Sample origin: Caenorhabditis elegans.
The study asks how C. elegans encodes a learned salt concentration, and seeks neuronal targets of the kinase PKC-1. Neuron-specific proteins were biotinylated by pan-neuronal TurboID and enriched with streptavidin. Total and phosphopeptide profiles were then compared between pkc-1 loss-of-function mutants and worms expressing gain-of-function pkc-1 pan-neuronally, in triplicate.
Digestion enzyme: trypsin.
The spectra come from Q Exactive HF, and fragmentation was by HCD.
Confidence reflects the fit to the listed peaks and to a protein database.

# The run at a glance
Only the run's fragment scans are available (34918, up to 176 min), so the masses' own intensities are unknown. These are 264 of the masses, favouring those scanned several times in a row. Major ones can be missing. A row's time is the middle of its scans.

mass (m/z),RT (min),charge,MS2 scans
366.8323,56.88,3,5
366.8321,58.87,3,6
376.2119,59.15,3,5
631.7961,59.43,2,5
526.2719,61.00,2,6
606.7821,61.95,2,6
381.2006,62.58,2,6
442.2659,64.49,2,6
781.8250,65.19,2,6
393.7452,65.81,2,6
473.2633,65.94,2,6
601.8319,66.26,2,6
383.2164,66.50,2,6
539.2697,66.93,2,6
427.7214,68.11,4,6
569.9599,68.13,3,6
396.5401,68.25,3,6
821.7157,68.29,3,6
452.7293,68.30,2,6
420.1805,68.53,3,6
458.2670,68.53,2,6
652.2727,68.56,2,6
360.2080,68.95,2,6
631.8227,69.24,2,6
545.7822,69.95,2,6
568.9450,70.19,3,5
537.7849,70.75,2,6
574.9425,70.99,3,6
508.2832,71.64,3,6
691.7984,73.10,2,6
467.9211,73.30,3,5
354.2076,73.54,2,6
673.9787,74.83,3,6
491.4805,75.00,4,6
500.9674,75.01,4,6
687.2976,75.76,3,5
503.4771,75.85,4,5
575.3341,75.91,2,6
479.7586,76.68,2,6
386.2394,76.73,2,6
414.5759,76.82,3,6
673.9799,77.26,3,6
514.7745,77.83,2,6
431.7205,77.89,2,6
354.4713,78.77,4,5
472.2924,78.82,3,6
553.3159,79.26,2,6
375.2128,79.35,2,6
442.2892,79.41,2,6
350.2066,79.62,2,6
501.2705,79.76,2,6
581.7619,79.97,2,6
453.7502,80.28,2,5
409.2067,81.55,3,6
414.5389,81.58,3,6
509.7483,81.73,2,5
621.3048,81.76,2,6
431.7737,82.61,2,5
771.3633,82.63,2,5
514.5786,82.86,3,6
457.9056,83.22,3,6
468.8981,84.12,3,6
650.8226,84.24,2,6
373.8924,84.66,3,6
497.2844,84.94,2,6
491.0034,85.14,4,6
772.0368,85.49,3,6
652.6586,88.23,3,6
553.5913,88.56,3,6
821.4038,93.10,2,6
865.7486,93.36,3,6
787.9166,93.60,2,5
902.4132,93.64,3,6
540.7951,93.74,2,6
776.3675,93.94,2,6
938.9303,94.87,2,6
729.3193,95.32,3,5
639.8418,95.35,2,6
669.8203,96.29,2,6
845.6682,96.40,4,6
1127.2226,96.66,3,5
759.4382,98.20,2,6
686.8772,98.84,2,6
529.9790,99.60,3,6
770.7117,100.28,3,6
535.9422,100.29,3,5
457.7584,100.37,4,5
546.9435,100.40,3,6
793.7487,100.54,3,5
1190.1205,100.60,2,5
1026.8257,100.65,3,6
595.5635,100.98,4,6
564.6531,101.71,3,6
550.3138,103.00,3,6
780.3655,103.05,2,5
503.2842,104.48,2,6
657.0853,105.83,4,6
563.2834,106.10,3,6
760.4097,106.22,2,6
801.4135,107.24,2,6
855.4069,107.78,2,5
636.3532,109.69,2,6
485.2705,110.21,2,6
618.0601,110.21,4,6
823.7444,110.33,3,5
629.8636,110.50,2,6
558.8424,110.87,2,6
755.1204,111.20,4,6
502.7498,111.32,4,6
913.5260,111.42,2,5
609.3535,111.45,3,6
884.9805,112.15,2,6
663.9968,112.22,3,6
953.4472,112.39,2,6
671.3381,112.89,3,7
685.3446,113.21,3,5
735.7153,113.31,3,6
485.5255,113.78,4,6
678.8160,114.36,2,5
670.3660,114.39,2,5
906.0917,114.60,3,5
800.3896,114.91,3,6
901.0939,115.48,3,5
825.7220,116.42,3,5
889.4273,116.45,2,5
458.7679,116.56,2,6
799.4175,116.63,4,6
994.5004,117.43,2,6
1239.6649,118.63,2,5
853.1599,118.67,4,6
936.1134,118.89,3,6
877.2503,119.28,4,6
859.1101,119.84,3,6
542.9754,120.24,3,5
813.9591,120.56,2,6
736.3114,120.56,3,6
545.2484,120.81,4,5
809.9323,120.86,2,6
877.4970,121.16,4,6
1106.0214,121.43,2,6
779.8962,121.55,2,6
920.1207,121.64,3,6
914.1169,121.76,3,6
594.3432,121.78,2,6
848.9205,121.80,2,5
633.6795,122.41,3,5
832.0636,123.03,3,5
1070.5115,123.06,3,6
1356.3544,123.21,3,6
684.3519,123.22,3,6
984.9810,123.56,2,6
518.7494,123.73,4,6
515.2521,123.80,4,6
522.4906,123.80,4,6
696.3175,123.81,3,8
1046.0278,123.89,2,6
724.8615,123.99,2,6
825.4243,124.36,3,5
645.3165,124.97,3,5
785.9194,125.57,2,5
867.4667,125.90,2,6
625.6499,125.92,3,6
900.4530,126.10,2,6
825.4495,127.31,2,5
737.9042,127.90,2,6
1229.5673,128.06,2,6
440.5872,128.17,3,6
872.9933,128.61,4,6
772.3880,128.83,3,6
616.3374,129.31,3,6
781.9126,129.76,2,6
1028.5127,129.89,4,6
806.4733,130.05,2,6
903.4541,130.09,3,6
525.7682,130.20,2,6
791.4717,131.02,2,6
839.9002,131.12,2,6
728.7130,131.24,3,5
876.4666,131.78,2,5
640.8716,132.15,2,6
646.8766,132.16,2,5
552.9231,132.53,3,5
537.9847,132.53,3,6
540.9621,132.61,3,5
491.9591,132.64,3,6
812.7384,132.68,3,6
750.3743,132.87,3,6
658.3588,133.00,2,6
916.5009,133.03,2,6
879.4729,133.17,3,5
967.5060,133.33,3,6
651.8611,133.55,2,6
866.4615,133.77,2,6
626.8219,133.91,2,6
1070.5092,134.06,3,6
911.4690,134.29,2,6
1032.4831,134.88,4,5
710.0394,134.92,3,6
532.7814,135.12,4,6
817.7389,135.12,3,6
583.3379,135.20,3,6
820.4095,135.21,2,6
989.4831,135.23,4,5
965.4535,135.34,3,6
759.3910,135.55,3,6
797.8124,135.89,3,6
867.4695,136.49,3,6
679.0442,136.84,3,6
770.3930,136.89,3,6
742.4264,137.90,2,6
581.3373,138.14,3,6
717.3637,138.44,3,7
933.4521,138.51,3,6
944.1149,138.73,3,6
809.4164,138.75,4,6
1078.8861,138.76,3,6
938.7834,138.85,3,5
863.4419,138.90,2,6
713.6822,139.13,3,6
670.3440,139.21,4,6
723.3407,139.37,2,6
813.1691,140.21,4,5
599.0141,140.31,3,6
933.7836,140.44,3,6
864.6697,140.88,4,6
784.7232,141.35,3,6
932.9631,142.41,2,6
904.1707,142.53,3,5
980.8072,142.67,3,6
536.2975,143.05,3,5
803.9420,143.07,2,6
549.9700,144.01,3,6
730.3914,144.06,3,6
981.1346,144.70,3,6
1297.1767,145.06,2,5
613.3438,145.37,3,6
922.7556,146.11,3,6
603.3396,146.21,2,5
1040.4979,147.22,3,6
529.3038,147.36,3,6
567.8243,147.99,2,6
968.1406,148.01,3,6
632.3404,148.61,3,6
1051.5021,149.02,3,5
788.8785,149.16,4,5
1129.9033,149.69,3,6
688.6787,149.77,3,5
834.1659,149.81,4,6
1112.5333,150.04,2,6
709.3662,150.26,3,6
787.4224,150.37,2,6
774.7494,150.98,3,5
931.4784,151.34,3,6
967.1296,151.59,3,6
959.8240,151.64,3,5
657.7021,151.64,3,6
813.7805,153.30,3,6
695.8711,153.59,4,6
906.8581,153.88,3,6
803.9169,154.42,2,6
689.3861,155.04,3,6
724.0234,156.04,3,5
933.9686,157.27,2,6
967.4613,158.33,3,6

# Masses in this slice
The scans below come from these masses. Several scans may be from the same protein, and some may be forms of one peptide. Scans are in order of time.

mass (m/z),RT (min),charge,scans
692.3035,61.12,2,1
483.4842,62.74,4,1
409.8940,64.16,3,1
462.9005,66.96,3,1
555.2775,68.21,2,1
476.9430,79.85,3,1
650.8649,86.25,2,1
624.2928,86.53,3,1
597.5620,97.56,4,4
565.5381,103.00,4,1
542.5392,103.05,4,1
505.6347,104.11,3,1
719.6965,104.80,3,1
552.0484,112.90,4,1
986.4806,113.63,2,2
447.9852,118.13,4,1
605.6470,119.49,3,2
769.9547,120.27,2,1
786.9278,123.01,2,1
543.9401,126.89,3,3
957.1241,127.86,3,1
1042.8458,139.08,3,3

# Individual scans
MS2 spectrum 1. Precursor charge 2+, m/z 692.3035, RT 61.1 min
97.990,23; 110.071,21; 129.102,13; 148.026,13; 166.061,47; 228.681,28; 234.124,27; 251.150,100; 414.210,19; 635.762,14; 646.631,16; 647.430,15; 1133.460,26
Ranking: {"IHYYQC(cam)ENEK": 0.90}
Ion assignments:
97.990,23 "unassigned"; 110.071,21 "Imm-H"; 129.102,13 "y1-H2O"; 148.026,13 "unassigned"; 166.061,47 "unassigned"; 228.681,28 "unassigned"; 234.124,27 "unassigned"; 251.150,100 "b2"; 414.210,19 "b3"; 635.762,14 "y9++"; 646.631,16 "unassigned"; 647.430,15 "unassigned"; 1133.460,26 "y8"

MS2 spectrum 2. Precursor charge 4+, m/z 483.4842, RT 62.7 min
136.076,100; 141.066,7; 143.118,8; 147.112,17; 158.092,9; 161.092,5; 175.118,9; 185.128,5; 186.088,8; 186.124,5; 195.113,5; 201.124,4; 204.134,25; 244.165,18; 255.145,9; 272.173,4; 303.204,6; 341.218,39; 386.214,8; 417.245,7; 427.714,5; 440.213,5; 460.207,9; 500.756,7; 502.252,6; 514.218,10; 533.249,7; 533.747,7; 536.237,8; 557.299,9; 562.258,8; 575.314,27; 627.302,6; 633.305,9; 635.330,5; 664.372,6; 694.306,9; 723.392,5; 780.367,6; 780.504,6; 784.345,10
Ranking: {"KTDDAYKNEYGAGTNVGK": 0.90}
Ion assignments:
136.076,100 "Imm-Y"; 141.066,7 "unassigned"; 143.118,8 "unassigned"; 147.112,17 "y1"; 158.092,9 "unassigned"; 161.092,5 "unassigned"; 175.118,9 "unassigned"; 185.128,5 "unassigned"; 186.088,8 "internal-GAG"; 186.124,5 "y2-H2O"; 195.113,5 "unassigned"; 201.124,4 "unassigned"; 204.134,25 "y2"; 244.165,18 "unassigned"; 255.145,9 "unassigned"; 272.173,4 "unassigned"; 303.204,6 "y3"; 341.218,39 "unassigned"; 386.214,8 "unassigned"; 417.245,7 "y4"; 427.714,5 "unassigned"; 440.213,5 "unassigned"; 460.207,9 "b4"; 500.756,7 "unassigned"; 502.252,6 "unassigned"; 514.218,10 "b5-NH3"; 533.249,7 "b9++"; 533.747,7 "b9++ M+1"; 536.237,8 "unassigned"; 557.299,9 "y6-H2O"; 562.258,8 "unassigned"; 575.314,27 "y6"; 627.302,6 "unassigned"; 633.305,9 "unassigned"; 635.330,5 "unassigned"; 664.372,6 "unassigned"; 694.306,9 "b6"; 723.392,5 "unassigned"; 780.367,6 "unassigned"; 780.504,6 "unassigned"; 784.345,10 "unassigned"

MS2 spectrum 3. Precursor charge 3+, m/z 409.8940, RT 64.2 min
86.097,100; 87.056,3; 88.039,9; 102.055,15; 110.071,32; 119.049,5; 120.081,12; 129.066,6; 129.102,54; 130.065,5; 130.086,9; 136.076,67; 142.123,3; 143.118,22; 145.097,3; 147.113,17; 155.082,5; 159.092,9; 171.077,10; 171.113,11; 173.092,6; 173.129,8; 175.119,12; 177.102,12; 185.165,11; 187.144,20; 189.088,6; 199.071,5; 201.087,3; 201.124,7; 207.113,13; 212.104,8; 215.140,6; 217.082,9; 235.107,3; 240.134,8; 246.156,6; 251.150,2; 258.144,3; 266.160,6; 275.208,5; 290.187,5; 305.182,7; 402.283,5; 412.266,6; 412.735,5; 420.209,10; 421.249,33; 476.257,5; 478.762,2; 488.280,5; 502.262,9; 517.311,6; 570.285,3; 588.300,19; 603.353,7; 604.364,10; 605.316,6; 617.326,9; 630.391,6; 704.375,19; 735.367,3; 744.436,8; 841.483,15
Ranking: {"VATDPNLDVKR": 0.99}
Ion assignments:
86.097,100 "Imm-L/I"; 87.056,3 "Imm-N"; 88.039,9 "Imm-D"; 102.055,15 "unassigned"; 110.071,32 "unassigned"; 119.049,5 "unassigned"; 120.081,12 "unassigned"; 129.066,6 "unassigned"; 129.102,54 "unassigned"; 130.065,5 "unassigned"; 130.086,9 "unassigned"; 136.076,67 "unassigned"; 142.123,3 "unassigned"; 143.118,22 "a2"; 145.097,3 "unassigned"; 147.113,17 "unassigned"; 155.082,5 "unassigned"; 159.092,9 "unassigned"; 171.077,10 "unassigned"; 171.113,11 "b2"; 173.092,6 "unassigned"; 173.129,8 "unassigned"; 175.119,12 "y1"; 177.102,12 "unassigned"; 185.165,11 "unassigned"; 187.144,20 "unassigned"; 189.088,6 "unassigned"; 199.071,5 "unassigned"; 201.087,3 "unassigned"; 201.124,7 "unassigned"; 207.113,13 "unassigned"; 212.104,8 "unassigned"; 215.140,6 "unassigned"; 217.082,9 "unassigned"; 235.107,3 "unassigned"; 240.134,8 "unassigned"; 246.156,6 "unassigned"; 251.150,2 "unassigned"; 258.144,3 "unassigned"; 266.160,6 "unassigned"; 275.208,5 "unassigned"; 290.187,5 "unassigned"; 305.182,7 "unassigned"; 402.283,5 "y3"; 412.266,6 "unassigned"; 412.735,5 "y7-NH3++"; 420.209,10 "unassigned"; 421.249,33 "y7++"; 476.257,5 "unassigned"; 478.762,2 "y8++"; 488.280,5 "unassigned"; 502.262,9 "unassigned"; 517.311,6 "y4"; 570.285,3 "unassigned"; 588.300,19 "unassigned"; 603.353,7 "unassigned"; 604.364,10 "unassigned"; 605.316,6 "unassigned"; 617.326,9 "unassigned"; 630.391,6 "y5"; 704.375,19 "unassigned"; 735.367,3 "unassigned"; 744.436,8 "y6"; 841.483,15 "y7"

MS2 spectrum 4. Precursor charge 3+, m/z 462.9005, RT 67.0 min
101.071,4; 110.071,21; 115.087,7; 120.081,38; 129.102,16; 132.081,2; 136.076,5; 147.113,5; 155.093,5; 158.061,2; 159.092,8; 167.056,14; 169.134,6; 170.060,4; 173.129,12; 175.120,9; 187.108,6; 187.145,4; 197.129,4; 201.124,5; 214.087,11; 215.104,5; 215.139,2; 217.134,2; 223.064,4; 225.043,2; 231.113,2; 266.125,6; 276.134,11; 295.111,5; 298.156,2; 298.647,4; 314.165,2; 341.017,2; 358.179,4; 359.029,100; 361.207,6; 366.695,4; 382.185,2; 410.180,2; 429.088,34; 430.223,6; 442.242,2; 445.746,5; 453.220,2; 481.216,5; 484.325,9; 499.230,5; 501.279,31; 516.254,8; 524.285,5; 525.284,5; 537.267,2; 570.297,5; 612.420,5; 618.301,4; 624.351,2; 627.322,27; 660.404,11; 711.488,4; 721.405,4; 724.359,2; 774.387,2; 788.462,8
Ranking: {"WKSNPFGGASHAK": 0.99}
Ion assignments:
101.071,4 "unassigned"; 110.071,21 "Imm-H"; 115.087,7 "unassigned"; 120.081,38 "Imm-F"; 129.102,16 "y1-H2O"; 132.081,2 "unassigned"; 136.076,5 "unassigned"; 147.113,5 "y1"; 155.093,5 "unassigned"; 158.061,2 "unassigned"; 159.092,8 "Imm-W"; 167.056,14 "unassigned"; 169.134,6 "unassigned"; 170.060,4 "unassigned"; 173.129,12 "unassigned"; 175.120,9 "unassigned"; 187.108,6 "unassigned"; 187.145,4 "unassigned"; 197.129,4 "unassigned"; 201.124,5 "y2-NH3"; 214.087,11 "unassigned"; 215.104,5 "unassigned"; 215.139,2 "unassigned"; 217.134,2 "unassigned"; 223.064,4 "unassigned"; 225.043,2 "unassigned"; 231.113,2 "unassigned"; 266.125,6 "unassigned"; 276.134,11 "unassigned"; 295.111,5 "unassigned"; 298.156,2 "b2-NH3"; 298.647,4 "b5-NH3++"; 314.165,2 "y7++"; 341.017,2 "unassigned"; 358.179,4 "y11+++"; 359.029,100 "unassigned"; 361.207,6 "unassigned"; 366.695,4 "unassigned"; 382.185,2 "unassigned"; 410.180,2 "unassigned"; 429.088,34 "unassigned"; 430.223,6 "unassigned"; 442.242,2 "y4"; 445.746,5 "unassigned"; 453.220,2 "unassigned"; 481.216,5 "unassigned"; 484.325,9 "unassigned"; 499.230,5 "b4-NH3"; 501.279,31 "unassigned"; 516.254,8 "b4"; 524.285,5 "unassigned"; 525.284,5 "unassigned"; 537.267,2 "unassigned"; 570.297,5 "y6"; 612.420,5 "unassigned"; 618.301,4 "unassigned"; 624.351,2 "unassigned"; 627.322,27 "y7"; 660.404,11 "unassigned"; 711.488,4 "unassigned"; 721.405,4 "unassigned"; 724.359,2 "unassigned"; 774.387,2 "y8"; 788.462,8 "unassigned"

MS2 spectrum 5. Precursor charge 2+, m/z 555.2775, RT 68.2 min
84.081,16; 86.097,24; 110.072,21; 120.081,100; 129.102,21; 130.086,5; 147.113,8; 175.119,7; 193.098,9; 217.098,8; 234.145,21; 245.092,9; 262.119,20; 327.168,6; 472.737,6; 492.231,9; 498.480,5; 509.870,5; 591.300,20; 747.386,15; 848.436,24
Ranking: {"FNTGVVEESK": 0.99}
Ion assignments:
84.081,16 "Imm-K-NH3"; 86.097,24 "unassigned"; 110.072,21 "unassigned"; 120.081,100 "Imm-F"; 129.102,21 "y1-H2O"; 130.086,5 "y1-NH3"; 147.113,8 "y1"; 175.119,7 "unassigned"; 193.098,9 "unassigned"; 217.098,8 "unassigned"; 234.145,21 "y2"; 245.092,9 "b2-NH3"; 262.119,20 "b2"; 327.168,6 "unassigned"; 472.737,6 "y9-H2O++"; 492.231,9 "y4"; 498.480,5 "unassigned"; 509.870,5 "unassigned"; 591.300,20 "y5"; 747.386,15 "y7"; 848.436,24 "y8"

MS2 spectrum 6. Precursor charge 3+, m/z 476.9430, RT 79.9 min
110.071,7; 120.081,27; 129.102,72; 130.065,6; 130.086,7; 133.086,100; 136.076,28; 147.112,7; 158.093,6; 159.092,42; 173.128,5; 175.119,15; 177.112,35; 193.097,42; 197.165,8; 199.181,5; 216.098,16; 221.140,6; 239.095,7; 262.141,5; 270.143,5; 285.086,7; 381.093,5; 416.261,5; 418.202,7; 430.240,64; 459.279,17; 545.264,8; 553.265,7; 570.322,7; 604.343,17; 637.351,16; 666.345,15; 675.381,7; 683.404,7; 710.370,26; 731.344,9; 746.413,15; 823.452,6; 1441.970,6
Ranking: {"KAQELLAASTQIR": 0.90}
Ion assignments:
110.071,7 "unassigned"; 120.081,27 "unassigned"; 129.102,72 "unassigned"; 130.065,6 "unassigned"; 130.086,7 "unassigned"; 133.086,100 "unassigned"; 136.076,28 "unassigned"; 147.112,7 "unassigned"; 158.093,6 "y1-NH3"; 159.092,42 "unassigned"; 173.128,5 "unassigned"; 175.119,15 "y1"; 177.112,35 "unassigned"; 193.097,42 "unassigned"; 197.165,8 "unassigned"; 199.181,5 "unassigned"; 216.098,16 "unassigned"; 221.140,6 "unassigned"; 239.095,7 "unassigned"; 262.141,5 "unassigned"; 270.143,5 "unassigned"; 285.086,7 "unassigned"; 381.093,5 "unassigned"; 416.261,5 "y3"; 418.202,7 "unassigned"; 430.240,64 "unassigned"; 459.279,17 "unassigned"; 545.264,8 "unassigned"; 553.265,7 "unassigned"; 570.322,7 "b5"; 604.343,17 "y5"; 637.351,16 "unassigned"; 666.345,15 "unassigned"; 675.381,7 "y6"; 683.404,7 "b6"; 710.370,26 "unassigned"; 731.344,9 "unassigned"; 746.413,15 "y7"; 823.452,6 "unassigned"; 1441.970,6 "unassigned"

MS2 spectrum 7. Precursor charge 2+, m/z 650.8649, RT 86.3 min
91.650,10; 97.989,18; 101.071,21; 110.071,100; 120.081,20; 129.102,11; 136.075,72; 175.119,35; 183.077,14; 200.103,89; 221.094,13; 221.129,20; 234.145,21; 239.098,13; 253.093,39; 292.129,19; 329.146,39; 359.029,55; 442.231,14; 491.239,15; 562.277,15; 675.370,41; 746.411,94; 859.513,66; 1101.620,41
Compared with scan 6, this peptide measures about 128.09 Da lighter. Recurring here: scan 6's y1, y6 and y7. Shifted by that mass: that scan's b5 to 442.231 (b4 here).
Ranking: {"AQELLAASTQIR": 0.99}
Ion assignments:
91.650,10 "unassigned"; 97.989,18 "unassigned"; 101.071,21 "Imm-Q"; 110.071,100 "unassigned"; 120.081,20 "unassigned"; 129.102,11 "unassigned"; 136.075,72 "unassigned"; 175.119,35 "y1"; 183.077,14 "b2-NH3"; 200.103,89 "b2"; 221.094,13 "unassigned"; 221.129,20 "unassigned"; 234.145,21 "unassigned"; 239.098,13 "unassigned"; 253.093,39 "unassigned"; 292.129,19 "unassigned"; 329.146,39 "b3"; 359.029,55 "unassigned"; 442.231,14 "b4"; 491.239,15 "unassigned"; 562.277,15 "unassigned"; 675.370,41 "y6"; 746.411,94 "y7"; 859.513,66 "y8"; 1101.620,41 "y10"

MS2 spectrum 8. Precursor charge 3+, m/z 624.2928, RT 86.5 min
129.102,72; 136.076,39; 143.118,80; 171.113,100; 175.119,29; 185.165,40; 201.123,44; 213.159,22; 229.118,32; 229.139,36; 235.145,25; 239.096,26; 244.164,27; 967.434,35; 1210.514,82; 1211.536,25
Ranking: {"VAVEYVDQSGEEMMKR": 0.90}
Ion assignments:
129.102,72 "unassigned"; 136.076,39 "Imm-Y"; 143.118,80 "a2"; 171.113,100 "b2"; 175.119,29 "y1"; 185.165,40 "unassigned"; 201.123,44 "internal-VE-CO"; 213.159,22 "unassigned"; 229.118,32 "internal-VE"; 229.139,36 "unassigned"; 235.145,25 "unassigned"; 239.096,26 "unassigned"; 244.164,27 "unassigned"; 967.434,35 "y8"; 1210.514,82 "y10"; 1211.536,25 "unassigned"

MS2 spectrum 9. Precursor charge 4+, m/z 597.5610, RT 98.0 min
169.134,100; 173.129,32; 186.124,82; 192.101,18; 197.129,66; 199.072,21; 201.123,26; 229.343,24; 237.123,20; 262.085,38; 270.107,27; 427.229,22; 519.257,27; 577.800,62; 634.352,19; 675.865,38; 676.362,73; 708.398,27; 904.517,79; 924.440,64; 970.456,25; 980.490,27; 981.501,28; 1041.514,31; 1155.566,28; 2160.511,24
Ranking: {"KHGGLGEMNIPVLADTNHQISR": 0.60, "none of these": 0.40}
Ion assignments:
169.134,100 "unassigned"; 173.129,32 "unassigned"; 186.124,82 "unassigned"; 192.101,18 "unassigned"; 197.129,66 "unassigned"; 199.072,21 "unassigned"; 201.123,26 "unassigned"; 229.343,24 "unassigned"; 237.123,20 "unassigned"; 262.085,38 "unassigned"; 270.107,27 "unassigned"; 427.229,22 "unassigned"; 519.257,27 "b10++"; 577.800,62 "y10++"; 634.352,19 "unassigned"; 675.865,38 "y12++"; 676.362,73 "unassigned"; 708.398,27 "unassigned"; 904.517,79 "unassigned"; 924.440,64 "b9"; 970.456,25 "y8"; 980.490,27 "unassigned"; 981.501,28 "unassigned"; 1041.514,31 "y9"; 1155.566,28 "unassigned"; 2160.511,24 "unassigned"

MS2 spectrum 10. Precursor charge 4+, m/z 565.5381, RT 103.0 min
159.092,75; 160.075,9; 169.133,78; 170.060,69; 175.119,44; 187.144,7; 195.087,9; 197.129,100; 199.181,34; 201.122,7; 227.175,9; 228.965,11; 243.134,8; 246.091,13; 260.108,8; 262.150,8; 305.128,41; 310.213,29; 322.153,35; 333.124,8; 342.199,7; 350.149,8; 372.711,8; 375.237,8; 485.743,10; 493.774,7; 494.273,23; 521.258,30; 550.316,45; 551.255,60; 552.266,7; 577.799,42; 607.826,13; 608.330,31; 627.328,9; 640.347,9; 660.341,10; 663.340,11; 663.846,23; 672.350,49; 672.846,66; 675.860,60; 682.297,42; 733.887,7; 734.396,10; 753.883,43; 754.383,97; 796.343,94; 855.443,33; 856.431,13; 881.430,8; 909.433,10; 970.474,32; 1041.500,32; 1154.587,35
Ranking: {"HGGLGEMNIPVLADTNHQISR": 0.99}
Ion assignments:
159.092,75 "unassigned"; 160.075,9 "unassigned"; 169.133,78 "internal-PV-CO"; 170.060,69 "unassigned"; 175.119,44 "y1"; 187.144,7 "unassigned"; 195.087,9 "b2"; 197.129,100 "internal-PV"; 199.181,34 "unassigned"; 201.122,7 "internal-IS"; 227.175,9 "unassigned"; 228.965,11 "unassigned"; 243.134,8 "unassigned"; 246.091,13 "internal-MN"; 260.108,8 "unassigned"; 262.150,8 "y2"; 305.128,41 "unassigned"; 310.213,29 "internal-IPV"; 322.153,35 "unassigned"; 333.124,8 "unassigned"; 342.199,7 "unassigned"; 350.149,8 "unassigned"; 372.711,8 "unassigned"; 375.237,8 "y3"; 485.743,10 "y8++"; 493.774,7 "unassigned"; 494.273,23 "unassigned"; 521.258,30 "y9++"; 550.316,45 "unassigned"; 551.255,60 "b6"; 552.266,7 "unassigned"; 577.799,42 "y10++"; 607.826,13 "unassigned"; 608.330,31 "unassigned"; 627.328,9 "y11++"; 640.347,9 "y5"; 660.341,10 "unassigned"; 663.340,11 "unassigned"; 663.846,23 "unassigned"; 672.350,49 "unassigned"; 672.846,66 "unassigned"; 675.860,60 "y12++"; 682.297,42 "b7"; 733.887,7 "unassigned"; 734.396,10 "unassigned"; 753.883,43 "unassigned"; 754.383,97 "y6"; 796.343,94 "b8"; 855.443,33 "y7"; 856.431,13 "unassigned"; 881.430,8 "a9"; 909.433,10 "b9"; 970.474,32 "y8"; 1041.500,32 "y9"; 1154.587,35 "y10"

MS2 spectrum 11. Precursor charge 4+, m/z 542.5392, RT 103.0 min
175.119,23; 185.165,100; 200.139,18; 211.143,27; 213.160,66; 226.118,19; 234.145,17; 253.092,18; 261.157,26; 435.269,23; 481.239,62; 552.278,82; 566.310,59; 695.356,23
Ranking: {"LVFTHGKPLLTC(cam)TFAGYNK": 0.60, "none of these": 0.40}
Ion assignments:
175.119,23 "unassigned"; 185.165,100 "a2"; 200.139,18 "unassigned"; 211.143,27 "internal-PL"; 213.160,66 "b2"; 226.118,19 "unassigned"; 234.145,17 "unassigned"; 253.092,18 "unassigned"; 261.157,26 "y2"; 435.269,23 "unassigned"; 481.239,62 "y4"; 552.278,82 "y5"; 566.310,59 "unassigned"; 695.356,23 "unassigned"

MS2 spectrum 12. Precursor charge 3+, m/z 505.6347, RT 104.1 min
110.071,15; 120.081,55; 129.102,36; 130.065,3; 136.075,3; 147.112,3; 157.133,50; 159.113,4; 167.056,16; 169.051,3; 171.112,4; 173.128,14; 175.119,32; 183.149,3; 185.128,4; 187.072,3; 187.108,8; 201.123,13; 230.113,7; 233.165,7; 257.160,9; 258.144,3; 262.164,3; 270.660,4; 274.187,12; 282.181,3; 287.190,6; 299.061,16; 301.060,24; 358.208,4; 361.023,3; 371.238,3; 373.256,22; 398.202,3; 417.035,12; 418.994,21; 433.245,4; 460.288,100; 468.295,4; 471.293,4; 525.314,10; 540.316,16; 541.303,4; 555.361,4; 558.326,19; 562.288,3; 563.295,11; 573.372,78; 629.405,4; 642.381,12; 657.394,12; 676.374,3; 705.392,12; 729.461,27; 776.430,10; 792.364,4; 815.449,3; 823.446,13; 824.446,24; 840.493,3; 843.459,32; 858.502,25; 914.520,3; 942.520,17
Ranking: {"KITQSVEGVLSVVR": 0.99}
Ion assignments:
110.071,15 "unassigned"; 120.081,55 "unassigned"; 129.102,36 "unassigned"; 130.065,3 "unassigned"; 136.075,3 "unassigned"; 147.112,3 "unassigned"; 157.133,50 "unassigned"; 159.113,4 "internal-SV-CO"; 167.056,16 "unassigned"; 169.051,3 "unassigned"; 171.112,4 "unassigned"; 173.128,14 "internal-LS-CO"; 175.119,32 "y1"; 183.149,3 "unassigned"; 185.128,4 "unassigned"; 187.072,3 "internal-EG"; 187.108,8 "internal-SV"; 201.123,13 "internal-LS"; 230.113,7 "internal-TQ"; 233.165,7 "unassigned"; 257.160,9 "y2-NH3"; 258.144,3 "unassigned"; 262.164,3 "unassigned"; 270.660,4 "b5-H2O++"; 274.187,12 "y2"; 282.181,3 "unassigned"; 287.190,6 "y5++"; 299.061,16 "unassigned"; 301.060,24 "unassigned"; 358.208,4 "unassigned"; 361.023,3 "unassigned"; 371.238,3 "unassigned"; 373.256,22 "y3"; 398.202,3 "unassigned"; 417.035,12 "unassigned"; 418.994,21 "unassigned"; 433.245,4 "unassigned"; 460.288,100 "y4"; 468.295,4 "unassigned"; 471.293,4 "b4"; 525.314,10 "unassigned"; 540.316,16 "b5-H2O"; 541.303,4 "b5-NH3"; 555.361,4 "y5-H2O"; 558.326,19 "b5"; 562.288,3 "unassigned"; 563.295,11 "unassigned"; 573.372,78 "y5"; 629.405,4 "unassigned"; 642.381,12 "unassigned"; 657.394,12 "b6"; 676.374,3 "unassigned"; 705.392,12 "unassigned"; 729.461,27 "y7"; 776.430,10 "unassigned"; 792.364,4 "unassigned"; 815.449,3 "unassigned"; 823.446,13 "unassigned"; 824.446,24 "unassigned"; 840.493,3 "y8-H2O"; 843.459,32 "b8"; 858.502,25 "y8"; 914.520,3 "unassigned"; 942.520,17 "b9"
Looks chimeric with: RFEPFDSLGPPVR (3+), giving y3 at 371.238, y4 at 468.295, y5 at 525.314, b6 at 792.364

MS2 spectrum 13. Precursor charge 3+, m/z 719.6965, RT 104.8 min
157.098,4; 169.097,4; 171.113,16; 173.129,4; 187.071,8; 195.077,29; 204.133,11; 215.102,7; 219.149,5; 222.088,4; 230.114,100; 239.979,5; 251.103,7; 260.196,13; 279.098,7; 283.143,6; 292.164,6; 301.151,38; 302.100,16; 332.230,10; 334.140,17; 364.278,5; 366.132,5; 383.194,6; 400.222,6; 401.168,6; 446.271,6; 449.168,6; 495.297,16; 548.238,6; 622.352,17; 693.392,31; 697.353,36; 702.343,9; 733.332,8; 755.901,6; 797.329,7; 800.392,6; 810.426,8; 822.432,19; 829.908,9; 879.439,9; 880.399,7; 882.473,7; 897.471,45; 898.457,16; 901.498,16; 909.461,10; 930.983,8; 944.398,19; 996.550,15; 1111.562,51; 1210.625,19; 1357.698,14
Ranking: {"TQAVVDGEFVDVSLSDYKGK": 0.99}
Ion assignments:
157.098,4 "unassigned"; 169.097,4 "unassigned"; 171.113,16 "internal-AV"; 173.129,4 "unassigned"; 187.071,8 "internal-GE"; 195.077,29 "unassigned"; 204.133,11 "y2"; 215.102,7 "internal-VD"; 219.149,5 "unassigned"; 222.088,4 "unassigned"; 230.114,100 "b2"; 239.979,5 "unassigned"; 251.103,7 "internal-DY-CO"; 260.196,13 "unassigned"; 279.098,7 "internal-DY"; 283.143,6 "b3-H2O"; 292.164,6 "internal-YK"; 301.151,38 "b3"; 302.100,16 "internal-DGE"; 332.230,10 "y3"; 334.140,17 "internal-GEF"; 364.278,5 "unassigned"; 366.132,5 "internal-SDY"; 383.194,6 "b4-NH3"; 400.222,6 "b4"; 401.168,6 "internal-VDGE"; 446.271,6 "unassigned"; 449.168,6 "internal-DGEF"; 495.297,16 "y4"; 548.238,6 "unassigned"; 622.352,17 "unassigned"; 693.392,31 "unassigned"; 697.353,36 "y6"; 702.343,9 "unassigned"; 733.332,8 "unassigned"; 755.901,6 "unassigned"; 797.329,7 "unassigned"; 800.392,6 "b8"; 810.426,8 "y7"; 822.432,19 "unassigned"; 829.908,9 "y15++"; 879.439,9 "y16++"; 880.399,7 "unassigned"; 882.473,7 "unassigned"; 897.471,45 "y8"; 898.457,16 "unassigned"; 901.498,16 "unassigned"; 909.461,10 "unassigned"; 930.983,8 "unassigned"; 944.398,19 "unassigned"; 996.550,15 "y9"; 1111.562,51 "y10"; 1210.625,19 "y11"; 1357.698,14 "y12"

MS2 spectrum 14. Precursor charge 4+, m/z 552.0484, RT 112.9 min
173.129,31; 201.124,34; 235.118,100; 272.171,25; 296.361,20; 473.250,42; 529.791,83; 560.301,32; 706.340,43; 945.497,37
Ranking: {"IKDSFDIQTVLGTNLC(cam)KPR": 0.90}
Ion assignments:
173.129,31 "internal-TV-CO"; 201.124,34 "internal-TV"; 235.118,100 "unassigned"; 272.171,25 "y2"; 296.361,20 "unassigned"; 473.250,42 "y8++"; 529.791,83 "y9++"; 560.301,32 "y4"; 706.340,43 "b6"; 945.497,37 "y8"

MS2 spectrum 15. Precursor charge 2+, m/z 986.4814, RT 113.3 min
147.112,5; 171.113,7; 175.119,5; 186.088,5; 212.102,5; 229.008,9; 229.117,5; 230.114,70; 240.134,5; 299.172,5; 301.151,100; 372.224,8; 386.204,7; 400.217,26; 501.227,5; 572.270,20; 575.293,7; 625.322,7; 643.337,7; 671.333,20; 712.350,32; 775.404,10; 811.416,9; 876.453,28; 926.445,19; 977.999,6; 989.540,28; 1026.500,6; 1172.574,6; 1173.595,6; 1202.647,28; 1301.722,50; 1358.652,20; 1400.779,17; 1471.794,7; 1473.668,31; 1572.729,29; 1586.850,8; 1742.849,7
Compared with scan 13, the neutral mass is about 185.12 Da lighter. Shared peaks include that scan's b2, b3 and b4. Moved by the same mass: that scan's y3 to 147.112 (y1 here), y7 to 625.322 (y5 here), y8 to 712.350 (y6 here), y9 to 811.416 (y7 here), y10 to 926.445 (y8 here).
Ranking: {"TQAVVDGEFVDVSLSDYK": 0.99}
Ion assignments:
147.112,5 "y1"; 171.113,7 "internal-AV"; 175.119,5 "unassigned"; 186.088,5 "unassigned"; 212.102,5 "b2-H2O"; 229.008,9 "unassigned"; 229.117,5 "unassigned"; 230.114,70 "b2"; 240.134,5 "unassigned"; 299.172,5 "internal-QAV"; 301.151,100 "b3"; 372.224,8 "a4"; 386.204,7 "unassigned"; 400.217,26 "b4"; 501.227,5 "unassigned"; 572.270,20 "unassigned"; 575.293,7 "unassigned"; 625.322,7 "y5"; 643.337,7 "a7"; 671.333,20 "b7"; 712.350,32 "y6"; 775.404,10 "unassigned"; 811.416,9 "y7"; 876.453,28 "unassigned"; 926.445,19 "y8"; 977.999,6 "unassigned"; 989.540,28 "unassigned"; 1026.500,6 "unassigned"; 1172.574,6 "y10"; 1173.595,6 "unassigned"; 1202.647,28 "unassigned"; 1301.722,50 "unassigned"; 1358.652,20 "y12"; 1400.779,17 "unassigned"; 1471.794,7 "unassigned"; 1473.668,31 "y13"; 1572.729,29 "y14"; 1586.850,8 "unassigned"; 1742.849,7 "y16"
Looks chimeric with: AGEKDAVVNVITSISNAQR (2+), giving y1 at 175.119, b4 at 386.204, b5 at 501.227, b6 at 572.270, y5 at 575.293, y7 at 775.404, y8 at 876.453, y9 at 989.540, y11 at 1202.647, y12 at 1301.722, y13 at 1400.779, y15 at 1586.850

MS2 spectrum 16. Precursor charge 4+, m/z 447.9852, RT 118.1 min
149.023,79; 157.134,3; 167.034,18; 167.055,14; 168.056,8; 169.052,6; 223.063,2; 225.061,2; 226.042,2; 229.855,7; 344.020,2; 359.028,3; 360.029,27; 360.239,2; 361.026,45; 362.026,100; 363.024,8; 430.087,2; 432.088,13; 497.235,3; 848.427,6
Ranking: {"EKDAALEAIDEMIGKR": 0.60, "none of these": 0.40}
Ion assignments:
149.023,79 "unassigned"; 157.134,3 "unassigned"; 167.034,18 "unassigned"; 167.055,14 "unassigned"; 168.056,8 "unassigned"; 169.052,6 "unassigned"; 223.063,2 "unassigned"; 225.061,2 "unassigned"; 226.042,2 "unassigned"; 229.855,7 "unassigned"; 344.020,2 "unassigned"; 359.028,3 "unassigned"; 360.029,27 "unassigned"; 360.239,2 "y3"; 361.026,45 "unassigned"; 362.026,100 "unassigned"; 363.024,8 "unassigned"; 430.087,2 "unassigned"; 432.088,13 "unassigned"; 497.235,3 "b5-H2O"; 848.427,6 "y7"

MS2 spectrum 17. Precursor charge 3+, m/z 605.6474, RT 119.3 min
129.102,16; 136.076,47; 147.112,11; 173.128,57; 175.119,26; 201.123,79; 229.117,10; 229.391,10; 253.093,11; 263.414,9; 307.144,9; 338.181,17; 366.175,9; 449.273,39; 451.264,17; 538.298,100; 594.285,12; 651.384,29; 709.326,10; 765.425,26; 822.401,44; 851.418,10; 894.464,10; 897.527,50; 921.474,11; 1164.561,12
Ranking: {"IDIDHLDVENLSIYR": 0.99}
Ion assignments:
129.102,16 "unassigned"; 136.076,47 "Imm-Y"; 147.112,11 "unassigned"; 173.128,57 "unassigned"; 175.119,26 "y1"; 201.123,79 "a2"; 229.117,10 "b2"; 229.391,10 "unassigned"; 253.093,11 "internal-DH"; 263.414,9 "unassigned"; 307.144,9 "unassigned"; 338.181,17 "y2"; 366.175,9 "internal-IDH"; 449.273,39 "unassigned"; 451.264,17 "y3"; 538.298,100 "y4"; 594.285,12 "b5"; 651.384,29 "y5"; 709.326,10 "unassigned"; 765.425,26 "y6"; 822.401,44 "b7"; 851.418,10 "y14++"; 894.464,10 "y7"; 897.527,50 "unassigned"; 921.474,11 "b8"; 1164.561,12 "b10"

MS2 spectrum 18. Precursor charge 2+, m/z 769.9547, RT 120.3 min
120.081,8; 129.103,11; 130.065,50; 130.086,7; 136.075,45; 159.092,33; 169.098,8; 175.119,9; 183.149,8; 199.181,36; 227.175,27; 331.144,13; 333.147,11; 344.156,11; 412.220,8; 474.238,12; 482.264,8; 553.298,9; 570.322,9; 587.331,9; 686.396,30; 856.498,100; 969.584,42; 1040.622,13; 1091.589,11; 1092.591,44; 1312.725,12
Ranking: {"ILTGNAIGLVLGGGGAR": 0.99}
Ion assignments:
120.081,8 "unassigned"; 129.103,11 "unassigned"; 130.065,50 "unassigned"; 130.086,7 "unassigned"; 136.075,45 "unassigned"; 159.092,33 "unassigned"; 169.098,8 "unassigned"; 175.119,9 "y1"; 183.149,8 "unassigned"; 199.181,36 "a2"; 227.175,27 "b2"; 331.144,13 "unassigned"; 333.147,11 "unassigned"; 344.156,11 "internal-TGNA"; 412.220,8 "unassigned"; 474.238,12 "y6"; 482.264,8 "b5-NH3"; 553.298,9 "b6-NH3"; 570.322,9 "b6"; 587.331,9 "y7"; 686.396,30 "y8"; 856.498,100 "y10"; 969.584,42 "y11"; 1040.622,13 "y12"; 1091.589,11 "unassigned"; 1092.591,44 "unassigned"; 1312.725,12 "y15"

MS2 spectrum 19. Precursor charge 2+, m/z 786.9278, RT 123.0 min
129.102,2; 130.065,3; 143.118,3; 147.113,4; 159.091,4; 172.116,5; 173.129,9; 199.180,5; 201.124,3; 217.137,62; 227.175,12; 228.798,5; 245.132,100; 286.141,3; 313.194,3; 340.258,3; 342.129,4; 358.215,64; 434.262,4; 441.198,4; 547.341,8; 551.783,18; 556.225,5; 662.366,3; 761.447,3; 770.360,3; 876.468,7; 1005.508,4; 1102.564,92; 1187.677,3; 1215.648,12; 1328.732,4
Ranking: {"MILLPEDVDLTSVK": 0.99}
Ion assignments:
129.102,2 "y1-H2O"; 130.065,3 "unassigned"; 143.118,3 "unassigned"; 147.113,4 "y1"; 159.091,4 "unassigned"; 172.116,5 "unassigned"; 173.129,9 "unassigned"; 199.180,5 "internal-IL-CO"; 201.124,3 "unassigned"; 217.137,62 "a2"; 227.175,12 "internal-IL"; 228.798,5 "unassigned"; 245.132,100 "b2"; 286.141,3 "unassigned"; 313.194,3 "unassigned"; 340.258,3 "internal-ILL"; 342.129,4 "internal-PED"; 358.215,64 "b3"; 434.262,4 "y4"; 441.198,4 "internal-PEDV"; 547.341,8 "y5"; 551.783,18 "y10++"; 556.225,5 "internal-PEDVD"; 662.366,3 "y6"; 761.447,3 "y7"; 770.360,3 "unassigned"; 876.468,7 "y8"; 1005.508,4 "y9"; 1102.564,92 "y10"; 1187.677,3 "unassigned"; 1215.648,12 "y11"; 1328.732,4 "y12"

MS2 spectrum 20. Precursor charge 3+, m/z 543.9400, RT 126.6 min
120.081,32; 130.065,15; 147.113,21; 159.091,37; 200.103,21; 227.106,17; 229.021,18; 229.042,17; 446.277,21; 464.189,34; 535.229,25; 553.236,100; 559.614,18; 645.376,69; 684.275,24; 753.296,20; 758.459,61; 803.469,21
Ranking: {"HGDATAMSTLAQWLK": 0.90}
Ion assignments:
120.081,32 "unassigned"; 130.065,15 "unassigned"; 147.113,21 "y1"; 159.091,37 "Imm-W"; 200.103,21 "internal-AQ"; 227.106,17 "unassigned"; 229.021,18 "unassigned"; 229.042,17 "unassigned"; 446.277,21 "y3"; 464.189,34 "b5-H2O"; 535.229,25 "b6-H2O"; 553.236,100 "b6"; 559.614,18 "unassigned"; 645.376,69 "y5"; 684.275,24 "b7"; 753.296,20 "b8-H2O"; 758.459,61 "y6"; 803.469,21 "unassigned"

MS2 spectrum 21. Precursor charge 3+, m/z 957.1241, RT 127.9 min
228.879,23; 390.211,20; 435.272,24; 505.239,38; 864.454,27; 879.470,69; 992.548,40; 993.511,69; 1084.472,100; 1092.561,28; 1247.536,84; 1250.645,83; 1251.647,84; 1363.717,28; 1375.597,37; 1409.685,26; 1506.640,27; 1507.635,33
Ranking: {"TASAHNALLISNGLMQYGTTC(cam)DDFLR": 0.90}
Ion assignments:
228.879,23 "unassigned"; 390.211,20 "unassigned"; 435.272,24 "y3"; 505.239,38 "unassigned"; 864.454,27 "unassigned"; 879.470,69 "b9"; 992.548,40 "b10"; 993.511,69 "unassigned"; 1084.472,100 "y9"; 1092.561,28 "unassigned"; 1247.536,84 "y10"; 1250.645,83 "b13"; 1251.647,84 "b13 M+1"; 1363.717,28 "b14"; 1375.597,37 "y11"; 1409.685,26 "unassigned"; 1506.640,27 "y12"; 1507.635,33 "y12 M+1"

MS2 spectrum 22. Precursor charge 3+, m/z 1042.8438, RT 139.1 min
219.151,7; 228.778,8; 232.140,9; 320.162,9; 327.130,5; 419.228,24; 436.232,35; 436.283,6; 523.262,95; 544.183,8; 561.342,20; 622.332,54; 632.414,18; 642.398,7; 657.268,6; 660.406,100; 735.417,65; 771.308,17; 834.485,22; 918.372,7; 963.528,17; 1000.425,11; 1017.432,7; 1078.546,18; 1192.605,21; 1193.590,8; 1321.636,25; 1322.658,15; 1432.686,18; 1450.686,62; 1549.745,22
Ranking: {"KITAFVPNDGC(cam)LNFVEENDEVLVSGFGR": 0.99}
Ion assignments:
219.151,7 "unassigned"; 228.778,8 "unassigned"; 232.140,9 "y2"; 320.162,9 "internal-TAF"; 327.130,5 "internal-PND"; 419.228,24 "internal-TAFV"; 436.232,35 "y4"; 436.283,6 "unassigned"; 523.262,95 "y5"; 544.183,8 "internal-PNDGC(cam)"; 561.342,20 "b5"; 622.332,54 "y6"; 632.414,18 "a6"; 642.398,7 "b6-H2O"; 657.268,6 "internal-PNDGC(cam)L"; 660.406,100 "b6"; 735.417,65 "y7"; 771.308,17 "unassigned"; 834.485,22 "y8"; 918.372,7 "unassigned"; 963.528,17 "y9"; 1000.425,11 "unassigned"; 1017.432,7 "unassigned"; 1078.546,18 "y10"; 1192.605,21 "y11"; 1193.590,8 "unassigned"; 1321.636,25 "y12"; 1322.658,15 "unassigned"; 1432.686,18 "y13-H2O"; 1450.686,62 "y13"; 1549.745,22 "y14"

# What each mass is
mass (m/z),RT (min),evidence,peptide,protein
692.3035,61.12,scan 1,IHYYQC(cam)ENEK,C15H9.9
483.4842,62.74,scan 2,KTDDAYKNEYGAGTNVGK,F15G9.1
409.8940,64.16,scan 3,VATDPNLDVKR,rpn-2
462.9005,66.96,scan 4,WKSNPFGGASHAK,rps-23
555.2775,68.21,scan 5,FNTGVVEESK,F15G9.1
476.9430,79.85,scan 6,KAQELLAASTQIR,F15G9.1
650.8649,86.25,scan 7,AQELLAASTQIR,F15G9.1
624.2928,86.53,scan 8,VAVEYVDQSGEEMMKR,bub-3
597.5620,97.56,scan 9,KHGGLGEMNIPVLADTNHQISR (uncertain),"prdx-2, if the peptide is right"
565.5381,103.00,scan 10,HGGLGEMNIPVLADTNHQISR,prdx-2
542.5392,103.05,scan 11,LVFTHGKPLLTC(cam)TFAGYNK (uncertain),"bub-3, if the peptide is right"
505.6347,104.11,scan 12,KITQSVEGVLSVVR,C15H9.9
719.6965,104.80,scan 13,TQAVVDGEFVDVSLSDYKGK,prdx-2
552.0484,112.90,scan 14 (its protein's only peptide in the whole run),IKDSFDIQTVLGTNLC(cam)KPR,Rap guanine nucleotide exchange factor 1 (H2KZX7) (rests on one peptide)
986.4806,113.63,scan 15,TQAVVDGEFVDVSLSDYK,prdx-2
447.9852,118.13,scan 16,EKDAALEAIDEMIGKR (uncertain),"sucg-1, if the peptide is right"
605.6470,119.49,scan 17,IDIDHLDVENLSIYR,mrpl-38
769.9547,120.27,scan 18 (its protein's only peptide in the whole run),ILTGNAIGLVLGGGGAR,ZK370.4 (rests on one peptide)
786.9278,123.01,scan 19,MILLPEDVDLTSVK,hsp-16.48
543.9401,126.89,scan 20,HGDATAMSTLAQWLK,rpn-2
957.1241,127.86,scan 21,TASAHNALLISNGLMQYGTTC(cam)DDFLR,rpn-2
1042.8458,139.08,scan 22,KITAFVPNDGC(cam)LNFVEENDEVLVSGFGR,rps-23

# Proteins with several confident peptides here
- Scans 1 and 12: 2 peptides of Protein sleepless (C15H9.9, Q18032). These scans cover residues 66-79 and 101-110 of its 137 residues.
- Scans 2, 5, 6 and 7: 4 peptides of Uncharacterized protein F15G9.1 (F15G9.1, Q10033). These scans cover residues 157-169 and 245-272 of its 279 residues.
- Scans 3, 20 and 21: 3 peptides of 26S proteasome non-ATPase regulatory subunit 1 (rpn-2, Q18115). These scans cover residues 339-364, 430-444 and 585-595 of its 965 residues.
- Scans 4 and 22: 2 peptides of Small ribosomal subunit protein uS12 (rps-23, Q19877). These scans cover residues 36-48 and 80-107 of its 143 residues.
- Scans 10, 13 and 15: 3 peptides of Peroxiredoxin prdx-2 (prdx-2, A0A0K3AUJ9). These scans cover residues 21-40 and 97-117 of its 201 residues. Scan 9 may belong here too.